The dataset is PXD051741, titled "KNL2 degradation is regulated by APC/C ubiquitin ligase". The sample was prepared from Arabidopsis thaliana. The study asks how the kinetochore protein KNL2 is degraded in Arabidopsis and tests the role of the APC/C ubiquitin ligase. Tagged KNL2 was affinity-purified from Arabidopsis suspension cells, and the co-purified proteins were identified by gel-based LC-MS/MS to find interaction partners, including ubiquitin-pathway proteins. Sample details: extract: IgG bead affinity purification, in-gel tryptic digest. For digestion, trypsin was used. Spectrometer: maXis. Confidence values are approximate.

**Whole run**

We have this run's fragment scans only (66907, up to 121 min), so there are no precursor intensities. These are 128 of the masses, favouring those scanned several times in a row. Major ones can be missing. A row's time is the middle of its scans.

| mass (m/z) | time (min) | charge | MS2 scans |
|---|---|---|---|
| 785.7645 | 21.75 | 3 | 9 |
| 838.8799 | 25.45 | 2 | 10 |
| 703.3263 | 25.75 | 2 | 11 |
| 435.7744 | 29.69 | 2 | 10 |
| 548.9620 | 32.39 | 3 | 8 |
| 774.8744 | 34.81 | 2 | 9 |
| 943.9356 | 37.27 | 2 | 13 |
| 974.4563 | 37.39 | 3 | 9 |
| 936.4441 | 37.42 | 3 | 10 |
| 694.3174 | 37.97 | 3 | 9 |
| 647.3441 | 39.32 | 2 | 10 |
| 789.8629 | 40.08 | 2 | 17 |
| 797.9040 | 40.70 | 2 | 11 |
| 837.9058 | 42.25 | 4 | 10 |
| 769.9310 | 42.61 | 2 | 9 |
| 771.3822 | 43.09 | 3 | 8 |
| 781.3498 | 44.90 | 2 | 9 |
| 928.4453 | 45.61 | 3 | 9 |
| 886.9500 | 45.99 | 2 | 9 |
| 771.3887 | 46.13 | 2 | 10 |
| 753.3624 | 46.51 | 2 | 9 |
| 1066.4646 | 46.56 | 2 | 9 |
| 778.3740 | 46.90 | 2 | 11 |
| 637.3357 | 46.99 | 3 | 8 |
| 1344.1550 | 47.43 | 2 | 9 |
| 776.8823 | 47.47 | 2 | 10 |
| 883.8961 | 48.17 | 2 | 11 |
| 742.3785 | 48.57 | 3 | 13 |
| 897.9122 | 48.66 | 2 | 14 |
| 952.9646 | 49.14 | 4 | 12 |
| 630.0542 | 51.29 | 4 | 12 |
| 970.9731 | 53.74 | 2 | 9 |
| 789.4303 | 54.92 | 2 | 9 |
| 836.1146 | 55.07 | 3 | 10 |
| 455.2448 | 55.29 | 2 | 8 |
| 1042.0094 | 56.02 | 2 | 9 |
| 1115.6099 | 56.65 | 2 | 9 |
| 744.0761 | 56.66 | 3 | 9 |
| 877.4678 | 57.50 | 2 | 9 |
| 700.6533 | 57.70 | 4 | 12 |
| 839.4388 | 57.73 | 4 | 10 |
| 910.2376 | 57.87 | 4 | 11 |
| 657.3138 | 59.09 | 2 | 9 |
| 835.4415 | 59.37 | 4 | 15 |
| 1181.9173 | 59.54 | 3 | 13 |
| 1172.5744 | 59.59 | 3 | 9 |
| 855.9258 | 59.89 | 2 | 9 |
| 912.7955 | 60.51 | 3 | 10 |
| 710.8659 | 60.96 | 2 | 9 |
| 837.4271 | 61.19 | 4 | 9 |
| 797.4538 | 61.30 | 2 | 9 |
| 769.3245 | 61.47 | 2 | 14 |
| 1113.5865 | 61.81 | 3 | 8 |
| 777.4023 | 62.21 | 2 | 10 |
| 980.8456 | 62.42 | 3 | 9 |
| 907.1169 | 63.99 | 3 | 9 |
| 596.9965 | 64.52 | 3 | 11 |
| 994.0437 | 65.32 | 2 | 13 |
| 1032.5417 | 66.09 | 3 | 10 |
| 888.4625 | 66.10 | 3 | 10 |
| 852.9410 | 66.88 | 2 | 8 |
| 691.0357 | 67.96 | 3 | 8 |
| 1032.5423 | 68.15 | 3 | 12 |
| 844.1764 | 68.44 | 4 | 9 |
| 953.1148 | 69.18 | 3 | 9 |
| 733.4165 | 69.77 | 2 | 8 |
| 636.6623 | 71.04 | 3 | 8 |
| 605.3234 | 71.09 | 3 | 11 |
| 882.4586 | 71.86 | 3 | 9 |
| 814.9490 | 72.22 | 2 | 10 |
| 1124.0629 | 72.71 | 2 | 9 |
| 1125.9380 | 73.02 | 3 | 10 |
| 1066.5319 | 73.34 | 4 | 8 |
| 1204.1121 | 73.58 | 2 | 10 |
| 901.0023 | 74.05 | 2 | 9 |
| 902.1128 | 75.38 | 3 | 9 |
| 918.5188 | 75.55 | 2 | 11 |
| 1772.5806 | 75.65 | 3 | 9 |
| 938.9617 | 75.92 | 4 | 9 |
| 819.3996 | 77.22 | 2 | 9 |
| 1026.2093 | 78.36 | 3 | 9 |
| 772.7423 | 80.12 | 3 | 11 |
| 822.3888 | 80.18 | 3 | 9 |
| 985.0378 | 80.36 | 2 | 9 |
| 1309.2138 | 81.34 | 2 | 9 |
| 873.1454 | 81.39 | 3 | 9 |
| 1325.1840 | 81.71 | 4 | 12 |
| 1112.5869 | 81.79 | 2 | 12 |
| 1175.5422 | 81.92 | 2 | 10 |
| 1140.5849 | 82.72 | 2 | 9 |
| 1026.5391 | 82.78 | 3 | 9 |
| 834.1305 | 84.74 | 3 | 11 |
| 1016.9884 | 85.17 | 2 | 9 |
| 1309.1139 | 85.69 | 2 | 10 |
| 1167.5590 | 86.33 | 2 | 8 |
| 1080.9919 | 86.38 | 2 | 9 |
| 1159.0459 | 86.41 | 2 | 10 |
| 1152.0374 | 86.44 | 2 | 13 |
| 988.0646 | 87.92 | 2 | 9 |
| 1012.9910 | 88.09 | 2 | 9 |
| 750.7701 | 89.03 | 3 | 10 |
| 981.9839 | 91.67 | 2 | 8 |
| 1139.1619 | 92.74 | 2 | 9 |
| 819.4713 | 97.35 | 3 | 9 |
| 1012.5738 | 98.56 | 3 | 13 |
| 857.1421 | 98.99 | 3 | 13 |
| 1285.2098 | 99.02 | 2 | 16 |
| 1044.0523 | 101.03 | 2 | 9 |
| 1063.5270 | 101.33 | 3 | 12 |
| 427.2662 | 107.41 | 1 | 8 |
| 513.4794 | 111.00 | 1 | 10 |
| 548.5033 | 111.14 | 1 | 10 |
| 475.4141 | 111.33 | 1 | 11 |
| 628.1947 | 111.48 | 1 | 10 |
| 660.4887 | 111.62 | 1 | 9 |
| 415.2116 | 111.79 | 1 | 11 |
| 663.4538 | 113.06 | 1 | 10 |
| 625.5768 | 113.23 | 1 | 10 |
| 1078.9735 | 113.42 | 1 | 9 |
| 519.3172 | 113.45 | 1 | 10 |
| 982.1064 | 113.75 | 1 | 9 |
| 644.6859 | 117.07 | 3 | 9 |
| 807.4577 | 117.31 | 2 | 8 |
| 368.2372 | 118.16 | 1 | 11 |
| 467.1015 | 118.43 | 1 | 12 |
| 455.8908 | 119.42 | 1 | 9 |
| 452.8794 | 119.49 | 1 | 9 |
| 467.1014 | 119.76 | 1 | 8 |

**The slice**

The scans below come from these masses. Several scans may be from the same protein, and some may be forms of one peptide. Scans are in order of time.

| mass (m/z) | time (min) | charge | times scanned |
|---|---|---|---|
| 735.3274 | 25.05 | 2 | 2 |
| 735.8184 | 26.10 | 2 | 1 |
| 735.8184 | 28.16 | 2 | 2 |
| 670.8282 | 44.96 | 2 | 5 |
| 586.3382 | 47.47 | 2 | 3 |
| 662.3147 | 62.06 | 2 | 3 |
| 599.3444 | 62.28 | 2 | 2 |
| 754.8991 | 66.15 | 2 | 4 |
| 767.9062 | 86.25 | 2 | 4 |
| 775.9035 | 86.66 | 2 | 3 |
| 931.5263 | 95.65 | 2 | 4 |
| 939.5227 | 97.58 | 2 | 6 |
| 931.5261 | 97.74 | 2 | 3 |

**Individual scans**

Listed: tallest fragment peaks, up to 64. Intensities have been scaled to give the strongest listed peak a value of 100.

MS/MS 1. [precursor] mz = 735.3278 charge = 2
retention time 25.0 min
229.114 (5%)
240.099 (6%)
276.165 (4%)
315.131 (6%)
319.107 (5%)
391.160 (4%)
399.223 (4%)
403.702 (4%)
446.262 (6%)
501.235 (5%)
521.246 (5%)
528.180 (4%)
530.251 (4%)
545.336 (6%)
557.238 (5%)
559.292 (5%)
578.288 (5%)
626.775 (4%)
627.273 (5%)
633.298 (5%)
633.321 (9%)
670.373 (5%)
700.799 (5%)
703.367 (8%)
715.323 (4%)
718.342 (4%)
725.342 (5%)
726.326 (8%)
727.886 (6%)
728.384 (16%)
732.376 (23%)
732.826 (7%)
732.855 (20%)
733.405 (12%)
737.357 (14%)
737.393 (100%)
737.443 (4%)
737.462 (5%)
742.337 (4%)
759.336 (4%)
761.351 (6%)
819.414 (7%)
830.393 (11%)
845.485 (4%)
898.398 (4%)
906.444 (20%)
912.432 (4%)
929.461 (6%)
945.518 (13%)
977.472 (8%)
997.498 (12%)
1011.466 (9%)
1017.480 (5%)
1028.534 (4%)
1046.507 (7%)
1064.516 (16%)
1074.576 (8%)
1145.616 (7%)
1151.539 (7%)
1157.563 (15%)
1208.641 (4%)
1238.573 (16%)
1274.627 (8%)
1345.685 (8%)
Likeliest peptide: C[+57.0215]ASSSASSVNGWTR - 0.99
From: Glucose-6-phosphate 1-dehydrogenase 3, chloroplastic (G6PD3, Q8L743)
Matched peaks: y2 at 276.165, b3 at 319.107, y5 at 633.321, precursor-H2O 2+ at 726.326, y6 at 732.376, y7 at 819.414, y8 at 906.444, y9 at 977.472, y10-H2O at 1046.507, y10 at 1064.516, y11 at 1151.539, y12 at 1238.573

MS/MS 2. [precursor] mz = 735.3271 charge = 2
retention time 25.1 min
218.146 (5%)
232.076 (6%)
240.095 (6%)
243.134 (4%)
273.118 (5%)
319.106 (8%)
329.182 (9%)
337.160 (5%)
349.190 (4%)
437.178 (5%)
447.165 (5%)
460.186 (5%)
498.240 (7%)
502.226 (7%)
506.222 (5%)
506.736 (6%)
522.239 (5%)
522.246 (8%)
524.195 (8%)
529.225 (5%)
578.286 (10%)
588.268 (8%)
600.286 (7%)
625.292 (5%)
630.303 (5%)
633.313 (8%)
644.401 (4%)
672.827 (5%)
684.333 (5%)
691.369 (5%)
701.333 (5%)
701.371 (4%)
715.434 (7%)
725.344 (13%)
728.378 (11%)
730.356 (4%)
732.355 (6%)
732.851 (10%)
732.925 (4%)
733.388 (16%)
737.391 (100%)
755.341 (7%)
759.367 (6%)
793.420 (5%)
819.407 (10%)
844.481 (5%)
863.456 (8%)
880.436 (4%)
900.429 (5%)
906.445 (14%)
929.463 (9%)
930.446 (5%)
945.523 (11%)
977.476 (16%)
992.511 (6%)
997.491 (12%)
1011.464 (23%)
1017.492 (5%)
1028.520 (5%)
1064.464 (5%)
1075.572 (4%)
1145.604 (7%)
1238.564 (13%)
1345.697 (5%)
The same precursor as scan 1 and at about the same time. Recurring here: that scan's b3, y5, y7, y8, y9 and y12.
Likeliest peptide: C[+57.0215]ASSSASSVNGWTR - 0.90
From: Glucose-6-phosphate 1-dehydrogenase 3, chloroplastic (G6PD3, Q8L743)
Matched peaks: b2 at 232.076, b3 at 319.106, y5 at 633.313, y7 at 819.407, y8 at 906.445, y9 at 977.476, y12 at 1238.564

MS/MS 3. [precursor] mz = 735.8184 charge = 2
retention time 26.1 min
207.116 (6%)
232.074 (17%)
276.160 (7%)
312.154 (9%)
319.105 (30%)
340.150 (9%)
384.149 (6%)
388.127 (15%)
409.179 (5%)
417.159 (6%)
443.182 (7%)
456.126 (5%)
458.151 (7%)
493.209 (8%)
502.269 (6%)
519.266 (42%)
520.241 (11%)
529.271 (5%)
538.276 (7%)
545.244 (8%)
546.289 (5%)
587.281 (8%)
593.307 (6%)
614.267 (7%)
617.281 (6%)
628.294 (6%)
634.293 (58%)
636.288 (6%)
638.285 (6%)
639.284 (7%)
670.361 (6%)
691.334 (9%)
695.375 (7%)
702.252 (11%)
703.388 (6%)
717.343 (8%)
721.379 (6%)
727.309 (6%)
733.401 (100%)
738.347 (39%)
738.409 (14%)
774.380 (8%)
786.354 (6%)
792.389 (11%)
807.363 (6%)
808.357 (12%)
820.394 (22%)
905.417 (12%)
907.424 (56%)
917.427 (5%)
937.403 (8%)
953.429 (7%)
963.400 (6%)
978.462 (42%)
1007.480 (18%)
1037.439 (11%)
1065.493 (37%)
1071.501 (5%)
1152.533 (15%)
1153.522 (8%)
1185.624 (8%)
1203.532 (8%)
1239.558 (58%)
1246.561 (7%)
Relative to scan 1, the neutral mass is about 0.98 Da heavier. Shared peaks include scan 1's b3. Shifted by that mass: that scan's y5 to 634.293, y7 to 820.394, y8 to 907.424, y9 to 978.462, y10 to 1065.493.
Likeliest peptide: C[+57.0215]ASSSASSVN[+0.9840]GWTR - 0.99
From: Glucose-6-phosphate 1-dehydrogenase 3, chloroplastic (G6PD3, Q8L743)
Matched peaks: b2 at 232.074, b3 at 319.105, b4-H2O at 388.127, y4 at 519.266, y5 at 634.293, precursor-NH3 2+ at 727.309, y7 at 820.394, y8 at 907.424, y9 at 978.462, y10 at 1065.493, y11 at 1152.533, y12 at 1239.558

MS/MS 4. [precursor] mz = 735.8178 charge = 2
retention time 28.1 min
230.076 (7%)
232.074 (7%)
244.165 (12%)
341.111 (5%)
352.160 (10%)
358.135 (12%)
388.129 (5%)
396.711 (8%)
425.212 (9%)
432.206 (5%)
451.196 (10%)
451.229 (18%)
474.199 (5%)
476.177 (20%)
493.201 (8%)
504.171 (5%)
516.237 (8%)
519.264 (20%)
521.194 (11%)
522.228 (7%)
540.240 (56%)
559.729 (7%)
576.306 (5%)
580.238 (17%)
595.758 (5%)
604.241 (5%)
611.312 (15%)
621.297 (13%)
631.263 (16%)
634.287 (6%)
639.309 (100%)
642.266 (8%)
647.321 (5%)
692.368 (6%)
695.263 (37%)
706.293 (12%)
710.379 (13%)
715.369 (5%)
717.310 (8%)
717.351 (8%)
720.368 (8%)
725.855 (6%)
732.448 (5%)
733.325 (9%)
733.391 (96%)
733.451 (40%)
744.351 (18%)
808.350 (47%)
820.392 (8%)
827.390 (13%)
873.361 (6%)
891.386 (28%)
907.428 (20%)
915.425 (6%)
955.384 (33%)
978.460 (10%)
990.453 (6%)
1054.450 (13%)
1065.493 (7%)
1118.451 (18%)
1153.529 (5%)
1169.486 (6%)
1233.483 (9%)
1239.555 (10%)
Same precursor as scan 3, but 2 min later. Shared peaks include scan 3's b2, y4, y5, y7, y8, y9, y10 and y12.
Likeliest peptide: C[+57.0215]ASSSASSVN[+0.9840]GWTR - 0.90
From: Glucose-6-phosphate 1-dehydrogenase 3, chloroplastic (G6PD3, Q8L743)
Matched peaks: b2 at 232.074, b4-H2O at 388.129, y4 at 519.264, y5 at 634.287, y7 at 820.392, y8 at 907.428, y9 at 978.460, y10 at 1065.493, y12 at 1239.555

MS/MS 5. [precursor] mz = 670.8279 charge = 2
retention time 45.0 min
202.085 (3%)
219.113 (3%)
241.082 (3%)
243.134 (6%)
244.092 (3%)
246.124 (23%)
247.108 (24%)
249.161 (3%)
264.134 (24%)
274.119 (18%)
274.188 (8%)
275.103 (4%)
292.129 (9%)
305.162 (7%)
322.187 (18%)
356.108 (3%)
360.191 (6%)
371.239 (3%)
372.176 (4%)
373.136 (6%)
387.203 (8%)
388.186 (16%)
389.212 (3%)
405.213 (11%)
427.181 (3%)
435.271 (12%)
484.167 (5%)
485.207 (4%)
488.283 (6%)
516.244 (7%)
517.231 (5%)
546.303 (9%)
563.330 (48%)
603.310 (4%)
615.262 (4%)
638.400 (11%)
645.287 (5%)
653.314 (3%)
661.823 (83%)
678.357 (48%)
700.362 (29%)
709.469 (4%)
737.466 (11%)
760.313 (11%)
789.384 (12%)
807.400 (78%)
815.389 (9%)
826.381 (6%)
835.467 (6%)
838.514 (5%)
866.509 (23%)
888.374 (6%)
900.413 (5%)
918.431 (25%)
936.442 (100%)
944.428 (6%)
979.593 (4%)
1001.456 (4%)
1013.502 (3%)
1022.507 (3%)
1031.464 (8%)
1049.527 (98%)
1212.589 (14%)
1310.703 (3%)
Likeliest peptide: QYLEEDQIFR - 0.99
From: Glucose-6-phosphate 1-dehydrogenase 3, chloroplastic (G6PD3, Q8L743) (or a close relative)
Matched peaks: internal LE at 243.134, internal DQ at 244.092, a2 at 264.134, b2-H2O at 274.119, b2-NH3 at 275.103, b2 at 292.129, y2-NH3 at 305.162, y2 at 322.187, internal LEE at 372.176, internal EDQ at 373.136, b3-H2O at 387.203, b3-NH3 at 388.186, b3 at 405.213, y3 at 435.271, b4-H2O at 516.244, b4-NH3 at 517.231, y4-NH3 at 546.303, y4 at 563.330, b5-H2O at 645.287, precursor-H2O 2+ at 661.823, y5 at 678.357, b6-H2O at 760.313, y6-H2O at 789.384, y6 at 807.400, b7-H2O at 888.374, y7-H2O at 918.431, y7 at 936.442, b8-H2O at 1001.456, y8 at 1049.527, y9 at 1212.589
Further peaks fit a co-eluting peptide: TIRPGLVELSEDPDVDVR, 3+, precursor 670.69. Ions: y2 at 274.188, b3 at 371.239, y3 at 389.212, y4 at 488.283, y5 at 603.310, b6 at 638.400, y6 at 700.362, b7 at 737.466, y7 at 815.389, b8 at 866.509, y8 at 944.428, b9 at 979.593, y9 at 1031.464, b12 at 1310.703

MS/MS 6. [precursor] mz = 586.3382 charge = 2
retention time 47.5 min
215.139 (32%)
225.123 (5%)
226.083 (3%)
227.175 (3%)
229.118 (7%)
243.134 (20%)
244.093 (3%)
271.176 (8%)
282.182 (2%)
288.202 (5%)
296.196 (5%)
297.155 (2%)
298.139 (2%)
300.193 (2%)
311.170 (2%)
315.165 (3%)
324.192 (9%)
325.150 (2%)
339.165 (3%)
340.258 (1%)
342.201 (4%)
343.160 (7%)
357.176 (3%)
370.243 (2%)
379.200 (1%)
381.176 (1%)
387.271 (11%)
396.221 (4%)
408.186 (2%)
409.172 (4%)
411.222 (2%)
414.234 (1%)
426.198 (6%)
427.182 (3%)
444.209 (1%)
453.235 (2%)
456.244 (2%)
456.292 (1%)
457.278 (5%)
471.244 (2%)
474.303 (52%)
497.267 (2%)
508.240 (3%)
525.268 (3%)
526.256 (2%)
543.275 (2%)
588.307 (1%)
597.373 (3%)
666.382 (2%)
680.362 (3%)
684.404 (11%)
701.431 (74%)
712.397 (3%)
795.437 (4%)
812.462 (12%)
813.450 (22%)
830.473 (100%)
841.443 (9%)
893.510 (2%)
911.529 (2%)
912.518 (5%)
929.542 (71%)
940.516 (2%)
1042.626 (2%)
Likeliest peptide: ELVENLSVLR - 0.99
From: Glucose-6-phosphate 1-dehydrogenase 3, chloroplastic (G6PD3, Q8L743) (or a close relative)
Matched peaks: a2 at 215.139, b2-H2O at 225.123, internal EN-H2O at 226.083, internal VE at 229.118, b2 at 243.134, internal EN at 244.093, y2-NH3 at 271.176, internal LSV-H2O at 282.182, y2 at 288.202, internal NLS-H2O at 297.155, internal LSV at 300.193, internal NLS at 315.165, b3-H2O at 324.192, internal VEN-H2O at 325.150, internal ENL-H2O at 339.165, b3 at 342.201, internal VEN at 343.160, internal ENL at 357.176, y3-NH3 at 370.243, y3 at 387.271, internal NLSV at 414.234, internal ENLS at 444.209, b4-H2O at 453.235, internal LVEN at 456.244, y4-H2O at 456.292, y4-NH3 at 457.278, b4 at 471.244, y4 at 474.303, b6-H2O at 680.362, y6-NH3 at 684.404, y6 at 701.431, y7-H2O at 812.462, y7-NH3 at 813.450, y7 at 830.473, y8-H2O at 911.529, y8-NH3 at 912.518, y8 at 929.542, y9 at 1042.626

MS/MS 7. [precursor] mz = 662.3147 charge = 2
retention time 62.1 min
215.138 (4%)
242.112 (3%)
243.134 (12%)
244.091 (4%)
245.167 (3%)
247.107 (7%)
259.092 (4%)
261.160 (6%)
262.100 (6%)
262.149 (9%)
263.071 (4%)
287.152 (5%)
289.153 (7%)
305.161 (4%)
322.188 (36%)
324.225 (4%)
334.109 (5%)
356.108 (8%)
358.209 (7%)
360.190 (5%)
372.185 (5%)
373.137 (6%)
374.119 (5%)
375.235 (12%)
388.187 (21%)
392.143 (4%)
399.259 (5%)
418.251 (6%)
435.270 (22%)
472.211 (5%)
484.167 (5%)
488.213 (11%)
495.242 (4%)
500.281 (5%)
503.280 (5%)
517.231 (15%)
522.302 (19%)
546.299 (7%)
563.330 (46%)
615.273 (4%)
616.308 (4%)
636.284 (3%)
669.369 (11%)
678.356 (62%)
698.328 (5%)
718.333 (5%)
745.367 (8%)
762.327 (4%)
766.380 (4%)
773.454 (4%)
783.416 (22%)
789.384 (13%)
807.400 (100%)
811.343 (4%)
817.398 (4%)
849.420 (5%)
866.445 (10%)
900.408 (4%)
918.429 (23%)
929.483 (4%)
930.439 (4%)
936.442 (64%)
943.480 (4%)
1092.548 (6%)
Relative to scan 5, the neutral mass is about 17.03 Da lighter. Recurring here: that scan's y2, y3, y4, y5, y6 and y7. Shifted by that mass: scan 5's b3 to 388.187.
Likeliest peptide: [-17.0265]-QYLEEDQIFR - 0.99
From: Glucose-6-phosphate 1-dehydrogenase 3, chloroplastic (G6PD3, Q8L743) (or a close relative)
Matched peaks: internal LE-CO at 215.138, internal LE at 243.134, internal DQ at 244.091, a2 at 247.107, internal EE at 259.092, internal IF at 261.160, y2-NH3 at 305.161, y2 at 322.188, internal EED-H2O at 356.108, a3 at 360.190, internal EDQ at 373.137, internal EED at 374.119, b3 at 388.187, y3 at 435.270, b4 at 517.231, y4-NH3 at 546.299, y4 at 563.330, y5 at 678.356, y6-H2O at 789.384, y6 at 807.400, y7-H2O at 918.429, y7 at 936.442

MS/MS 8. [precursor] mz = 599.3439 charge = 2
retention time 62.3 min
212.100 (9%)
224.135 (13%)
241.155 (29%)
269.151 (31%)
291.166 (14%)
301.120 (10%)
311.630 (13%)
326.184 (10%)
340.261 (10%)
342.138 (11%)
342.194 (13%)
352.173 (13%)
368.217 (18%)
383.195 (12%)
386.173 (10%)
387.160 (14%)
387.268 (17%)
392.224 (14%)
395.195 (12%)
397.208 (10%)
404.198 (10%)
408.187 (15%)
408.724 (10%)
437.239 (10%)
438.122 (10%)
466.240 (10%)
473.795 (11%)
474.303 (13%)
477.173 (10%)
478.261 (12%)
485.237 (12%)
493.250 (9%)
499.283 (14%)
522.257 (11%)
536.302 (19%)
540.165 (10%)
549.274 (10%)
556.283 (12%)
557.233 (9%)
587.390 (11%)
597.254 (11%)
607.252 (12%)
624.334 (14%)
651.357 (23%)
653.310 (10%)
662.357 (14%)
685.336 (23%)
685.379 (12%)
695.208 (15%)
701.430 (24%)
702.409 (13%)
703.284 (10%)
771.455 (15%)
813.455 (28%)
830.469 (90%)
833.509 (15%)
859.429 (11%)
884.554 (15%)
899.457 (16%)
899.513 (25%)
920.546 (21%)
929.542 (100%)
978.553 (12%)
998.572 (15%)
Against scan 6, this peptide measures about 26.01 Da heavier. Shared peaks include scan 6's y3, y4, y6, y7 and y8. Moved by the same mass: that scan's b2 to 269.151, b3 to 368.217.
Likeliest peptide: [+26.0157]-ELVENLSVLR - 0.85
From: Glucose-6-phosphate 1-dehydrogenase 3, chloroplastic (G6PD3, Q8L743) (or a close relative)
Matched peaks: a2 at 241.155, b2 at 269.151, b3 at 368.217, y3 at 387.268, y4 at 474.303, y5 at 587.390, y6 at 701.430, y7-NH3 at 813.455, y7 at 830.469, y8 at 929.542

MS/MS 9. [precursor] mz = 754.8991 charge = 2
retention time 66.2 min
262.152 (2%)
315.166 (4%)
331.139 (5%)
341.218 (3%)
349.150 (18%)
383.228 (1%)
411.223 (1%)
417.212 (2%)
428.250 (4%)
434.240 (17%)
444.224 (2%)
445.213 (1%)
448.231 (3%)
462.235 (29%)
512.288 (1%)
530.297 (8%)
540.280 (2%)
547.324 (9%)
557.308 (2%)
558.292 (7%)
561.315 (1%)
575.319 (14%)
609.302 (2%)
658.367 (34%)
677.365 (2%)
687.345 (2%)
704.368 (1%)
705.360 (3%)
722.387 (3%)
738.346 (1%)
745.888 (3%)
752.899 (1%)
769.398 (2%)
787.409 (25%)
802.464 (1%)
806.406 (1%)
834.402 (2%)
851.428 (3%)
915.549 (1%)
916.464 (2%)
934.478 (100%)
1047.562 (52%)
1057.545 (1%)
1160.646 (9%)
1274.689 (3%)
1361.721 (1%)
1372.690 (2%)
Likeliest peptide: FSNLIFEPLWSR - 0.99
From: Glucose-6-phosphate 1-dehydrogenase 3, chloroplastic (G6PD3, Q8L743) (or a close relative)
Matched peaks: y2 at 262.152, internal SNL at 315.166, b3-H2O at 331.139, internal NLI at 341.218, b3 at 349.150, internal SNLI at 428.250, a4 at 434.240, b4-H2O at 444.224, b4-NH3 at 445.213, y3 at 448.231, b4 at 462.235, a5 at 547.324, b5-H2O at 557.308, b5-NH3 at 558.292, y4 at 561.315, b5 at 575.319, y5 at 658.367, b6-NH3 at 705.360, b6 at 722.387, precursor-H2O 2+ at 745.888, y6-H2O at 769.398, y6 at 787.409, b7-NH3 at 834.402, b7 at 851.428, y7-H2O at 916.464, y7 at 934.478, y8 at 1047.562, y9 at 1160.646, y10 at 1274.689, y11 at 1361.721

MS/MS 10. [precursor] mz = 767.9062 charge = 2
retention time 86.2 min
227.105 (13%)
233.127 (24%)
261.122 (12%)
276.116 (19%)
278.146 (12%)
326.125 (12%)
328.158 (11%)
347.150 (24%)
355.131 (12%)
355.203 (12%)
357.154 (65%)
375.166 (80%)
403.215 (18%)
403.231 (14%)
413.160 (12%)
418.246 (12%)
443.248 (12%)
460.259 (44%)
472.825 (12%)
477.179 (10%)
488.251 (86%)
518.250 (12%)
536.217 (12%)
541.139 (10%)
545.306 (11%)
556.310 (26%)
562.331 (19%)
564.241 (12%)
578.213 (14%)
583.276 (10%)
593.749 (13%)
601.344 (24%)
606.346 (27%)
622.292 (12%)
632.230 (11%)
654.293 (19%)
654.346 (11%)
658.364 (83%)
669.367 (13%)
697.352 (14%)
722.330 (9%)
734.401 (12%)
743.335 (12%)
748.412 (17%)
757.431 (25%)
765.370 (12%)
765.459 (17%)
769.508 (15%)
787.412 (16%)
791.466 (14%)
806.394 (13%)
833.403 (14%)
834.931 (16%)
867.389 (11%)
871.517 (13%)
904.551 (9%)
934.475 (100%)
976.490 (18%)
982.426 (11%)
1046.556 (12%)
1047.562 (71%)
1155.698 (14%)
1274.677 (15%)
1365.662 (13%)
Against scan 9, the neutral mass is about 26.01 Da heavier. The peaks in common include that scan's y5, y6, y7, y8 and y10. Shifted by that mass: that scan's b3 to 375.166, b4 to 488.251, b5 to 601.344, b6 to 748.412.
Likeliest peptide: [+26.0157]-FSNLIFEPLWSR - 0.90
From: Glucose-6-phosphate 1-dehydrogenase 3, chloroplastic (G6PD3, Q8L743) (or a close relative)
Matched peaks: a2 at 233.127, b2 at 261.122, b3-H2O at 357.154, b3 at 375.166, b4 at 488.251, b5 at 601.344, y5 at 658.364, b6 at 748.412, y6 at 787.412, y7 at 934.475, y8 at 1047.562, y10 at 1274.677

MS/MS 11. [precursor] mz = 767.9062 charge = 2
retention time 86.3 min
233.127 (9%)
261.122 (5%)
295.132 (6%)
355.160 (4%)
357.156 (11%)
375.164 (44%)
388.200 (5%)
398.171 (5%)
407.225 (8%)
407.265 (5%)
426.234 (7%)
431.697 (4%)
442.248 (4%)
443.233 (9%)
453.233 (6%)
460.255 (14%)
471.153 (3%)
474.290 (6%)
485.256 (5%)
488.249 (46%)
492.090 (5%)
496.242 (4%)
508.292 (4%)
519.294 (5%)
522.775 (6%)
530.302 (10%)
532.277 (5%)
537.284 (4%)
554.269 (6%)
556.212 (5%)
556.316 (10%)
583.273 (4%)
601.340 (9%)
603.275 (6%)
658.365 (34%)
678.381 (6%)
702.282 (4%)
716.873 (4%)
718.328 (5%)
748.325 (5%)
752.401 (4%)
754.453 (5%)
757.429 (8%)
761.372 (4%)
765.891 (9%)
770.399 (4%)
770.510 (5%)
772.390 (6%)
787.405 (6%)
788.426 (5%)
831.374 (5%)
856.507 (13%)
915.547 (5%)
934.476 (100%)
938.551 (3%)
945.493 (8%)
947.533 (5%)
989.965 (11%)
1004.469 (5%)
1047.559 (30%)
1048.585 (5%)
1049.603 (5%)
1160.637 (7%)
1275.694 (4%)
The same precursor as scan 10 and at about the same time. Recurring here: scan 10's b2, b3, b4, b5, y5, y6, y7 and y8.
Likeliest peptide: [+26.0157]-FSNLIFEPLWSR - 0.90
From: Glucose-6-phosphate 1-dehydrogenase 3, chloroplastic (G6PD3, Q8L743) (or a close relative)
Matched peaks: a2 at 233.127, b2 at 261.122, b3-H2O at 357.156, b3 at 375.164, a4 at 460.255, b4 at 488.249, b5 at 601.340, y5 at 658.365, y6 at 787.405, y7 at 934.476, y8 at 1047.559, y9 at 1160.637

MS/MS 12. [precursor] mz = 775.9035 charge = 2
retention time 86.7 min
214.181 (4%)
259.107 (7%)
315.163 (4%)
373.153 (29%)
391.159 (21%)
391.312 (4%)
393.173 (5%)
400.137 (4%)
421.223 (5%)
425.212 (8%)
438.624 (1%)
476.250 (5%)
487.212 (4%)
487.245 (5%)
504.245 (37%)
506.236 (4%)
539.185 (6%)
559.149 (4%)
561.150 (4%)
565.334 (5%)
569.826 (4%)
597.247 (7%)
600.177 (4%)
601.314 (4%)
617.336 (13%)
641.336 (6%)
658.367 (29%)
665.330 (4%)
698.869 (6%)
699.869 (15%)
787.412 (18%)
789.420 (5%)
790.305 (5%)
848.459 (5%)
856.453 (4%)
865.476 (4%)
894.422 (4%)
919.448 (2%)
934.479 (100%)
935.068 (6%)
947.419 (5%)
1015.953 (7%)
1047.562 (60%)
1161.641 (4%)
Likeliest peptide: [+42.0106]-FSNLIFEPLWSR - 0.40
From: Glucose-6-phosphate 1-dehydrogenase 3, chloroplastic (G6PD3, Q8L743) (or a close relative), if the peptide is right
Matched peaks: b2-H2O at 259.107, b3-H2O at 373.153, b3 at 391.159, a4 at 476.250, b4 at 504.245, y5-NH3 at 641.336, y5 at 658.367, y6 at 787.412, y7 at 934.479, y8 at 1047.562

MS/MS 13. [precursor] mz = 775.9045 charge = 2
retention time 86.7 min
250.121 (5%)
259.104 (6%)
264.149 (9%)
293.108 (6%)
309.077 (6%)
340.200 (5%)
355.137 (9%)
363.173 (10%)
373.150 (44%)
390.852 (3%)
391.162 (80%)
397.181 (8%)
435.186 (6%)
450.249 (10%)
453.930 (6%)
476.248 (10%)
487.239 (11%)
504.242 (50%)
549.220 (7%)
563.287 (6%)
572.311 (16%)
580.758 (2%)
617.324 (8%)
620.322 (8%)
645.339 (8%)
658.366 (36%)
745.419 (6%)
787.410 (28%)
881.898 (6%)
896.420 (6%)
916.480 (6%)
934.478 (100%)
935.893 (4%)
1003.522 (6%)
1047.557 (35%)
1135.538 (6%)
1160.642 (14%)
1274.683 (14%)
Relative to scan 9, this peptide measures about 42.01 Da heavier. Shared peaks include scan 9's y5, y6, y7, y8, y9 and y10. Shifted by that mass: that scan's b3 to 391.162, b4 to 504.242, b5 to 617.324.
Likeliest peptide: [+42.0106]-FSNLIFEPLWSR - 0.90
From: Glucose-6-phosphate 1-dehydrogenase 3, chloroplastic (G6PD3, Q8L743) (or a close relative)
Matched peaks: b2-H2O at 259.104, a3 at 363.173, b3-H2O at 373.150, b3 at 391.162, a4 at 476.248, b4 at 504.242, y9-NH3 2+ at 572.311, b5 at 617.324, y5 at 658.366, y6 at 787.410, y7-H2O at 916.480, y7 at 934.478, y8 at 1047.557, y9 at 1160.642, y10 at 1274.683

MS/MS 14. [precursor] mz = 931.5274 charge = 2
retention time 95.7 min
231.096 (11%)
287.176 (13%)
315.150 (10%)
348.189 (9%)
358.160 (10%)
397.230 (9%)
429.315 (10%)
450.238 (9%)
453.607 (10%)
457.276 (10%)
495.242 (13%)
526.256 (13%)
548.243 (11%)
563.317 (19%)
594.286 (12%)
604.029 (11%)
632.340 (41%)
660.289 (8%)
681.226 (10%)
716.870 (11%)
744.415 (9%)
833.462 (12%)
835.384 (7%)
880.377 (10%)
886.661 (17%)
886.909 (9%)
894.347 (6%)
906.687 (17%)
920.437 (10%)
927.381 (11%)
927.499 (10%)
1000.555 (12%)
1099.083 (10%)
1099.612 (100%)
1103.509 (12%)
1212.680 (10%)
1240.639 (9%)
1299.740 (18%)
Likeliest peptide: [+26.0157]-LFYLSIPPNIFVDAVK - 0.40
From: Glucose-6-phosphate 1-dehydrogenase 3, chloroplastic (G6PD3, Q8L743) (or a close relative), if the peptide is right
Matched peaks: b2 at 287.176, b3 at 450.238, b4 at 563.317, b5-H2O at 632.340, y10 at 1099.612, y11 at 1212.680, y12 at 1299.740

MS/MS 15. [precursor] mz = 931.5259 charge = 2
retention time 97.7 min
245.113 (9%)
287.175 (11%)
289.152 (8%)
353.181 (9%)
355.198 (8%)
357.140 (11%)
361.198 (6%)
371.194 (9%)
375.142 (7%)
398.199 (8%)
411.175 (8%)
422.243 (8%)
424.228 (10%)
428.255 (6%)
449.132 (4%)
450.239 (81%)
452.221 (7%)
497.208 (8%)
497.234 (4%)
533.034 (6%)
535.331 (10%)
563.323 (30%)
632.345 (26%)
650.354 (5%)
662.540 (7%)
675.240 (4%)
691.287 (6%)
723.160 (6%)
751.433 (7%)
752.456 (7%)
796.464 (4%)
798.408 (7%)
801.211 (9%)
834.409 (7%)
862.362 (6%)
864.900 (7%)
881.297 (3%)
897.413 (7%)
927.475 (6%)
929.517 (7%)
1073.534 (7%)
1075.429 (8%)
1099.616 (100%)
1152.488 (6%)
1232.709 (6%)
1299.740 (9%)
Likeliest peptide: [+26.0157]-LFYLSIPPNIFVDAVK - 0.40
From: Glucose-6-phosphate 1-dehydrogenase 3, chloroplastic (G6PD3, Q8L743) (or a close relative), if the peptide is right
Matched peaks: b2 at 287.175, a3 at 422.243, b3 at 450.239, a4 at 535.331, b4 at 563.323, b5-H2O at 632.345, b5 at 650.354, y10 at 1099.616, y12 at 1299.740

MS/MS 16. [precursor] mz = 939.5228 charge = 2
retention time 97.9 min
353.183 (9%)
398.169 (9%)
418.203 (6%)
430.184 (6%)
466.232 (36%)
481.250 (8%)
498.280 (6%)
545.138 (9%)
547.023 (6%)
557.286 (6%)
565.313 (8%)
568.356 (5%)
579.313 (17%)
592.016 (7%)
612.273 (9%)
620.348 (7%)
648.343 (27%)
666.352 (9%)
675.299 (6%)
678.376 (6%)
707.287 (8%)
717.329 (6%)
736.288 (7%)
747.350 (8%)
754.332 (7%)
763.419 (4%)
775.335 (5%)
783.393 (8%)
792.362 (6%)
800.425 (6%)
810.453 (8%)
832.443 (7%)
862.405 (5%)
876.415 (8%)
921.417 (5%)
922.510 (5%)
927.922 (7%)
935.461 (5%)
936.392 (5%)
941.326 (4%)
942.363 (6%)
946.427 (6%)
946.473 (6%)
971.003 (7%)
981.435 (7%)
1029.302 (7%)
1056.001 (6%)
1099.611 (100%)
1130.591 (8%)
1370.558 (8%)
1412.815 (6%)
Likeliest peptide: [+42.0106]-LFYLSIPPNIFVDAVK - 0.40
From: Glucose-6-phosphate 1-dehydrogenase 3, chloroplastic (G6PD3, Q8L743) (or a close relative), if the peptide is right
Matched peaks: b3 at 466.232, b4 at 579.313, b5-H2O at 648.343, b5 at 666.352, y6 at 678.376, y10 at 1099.611, y13 at 1412.815

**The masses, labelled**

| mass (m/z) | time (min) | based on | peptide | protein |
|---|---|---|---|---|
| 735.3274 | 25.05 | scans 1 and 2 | C[+57.0215]ASSSASSVNGWTR | G6PD3 |
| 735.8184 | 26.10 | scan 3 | C[+57.0215]ASSSASSVN[+0.9840]GWTR | G6PD3 |
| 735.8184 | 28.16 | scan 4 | C[+57.0215]ASSSASSVN[+0.9840]GWTR | G6PD3 |
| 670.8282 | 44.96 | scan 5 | QYLEEDQIFR | G6PD3 (or a close relative) |
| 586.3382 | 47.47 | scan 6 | ELVENLSVLR | G6PD3 (or a close relative) |
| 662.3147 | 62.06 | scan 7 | [-17.0265]-QYLEEDQIFR | G6PD3 (or a close relative) |
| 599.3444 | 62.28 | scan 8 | [+26.0157]-ELVENLSVLR | G6PD3 (or a close relative) |
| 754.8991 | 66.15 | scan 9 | FSNLIFEPLWSR | G6PD3 (or a close relative) |
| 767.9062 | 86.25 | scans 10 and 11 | [+26.0157]-FSNLIFEPLWSR | G6PD3 (or a close relative) |
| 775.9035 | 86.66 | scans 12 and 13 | [+42.0106]-FSNLIFEPLWSR | G6PD3 (or a close relative) |
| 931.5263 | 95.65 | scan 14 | [+26.0157]-LFYLSIPPNIFVDAVK (only a guess) | G6PD3 (or a close relative), if the peptide is right |
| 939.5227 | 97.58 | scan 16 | [+42.0106]-LFYLSIPPNIFVDAVK (only a guess) | G6PD3 (or a close relative), if the peptide is right |
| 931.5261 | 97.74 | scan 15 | [+26.0157]-LFYLSIPPNIFVDAVK (only a guess) | G6PD3 (or a close relative), if the peptide is right |

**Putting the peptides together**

- Scans 1, 2, 3, 4, 5, 6, 7, 8, 9, 10, 11 and 13: 4 peptides of Glucose-6-phosphate 1-dehydrogenase 3, chloroplastic (G6PD3, Q8L743). These scans cover residues 238-251, 274-283 and 291-312 of its 599 residues. 3 of the peptides could also come from a close relative. Scans 12, 14, 15 and 16 may belong here too.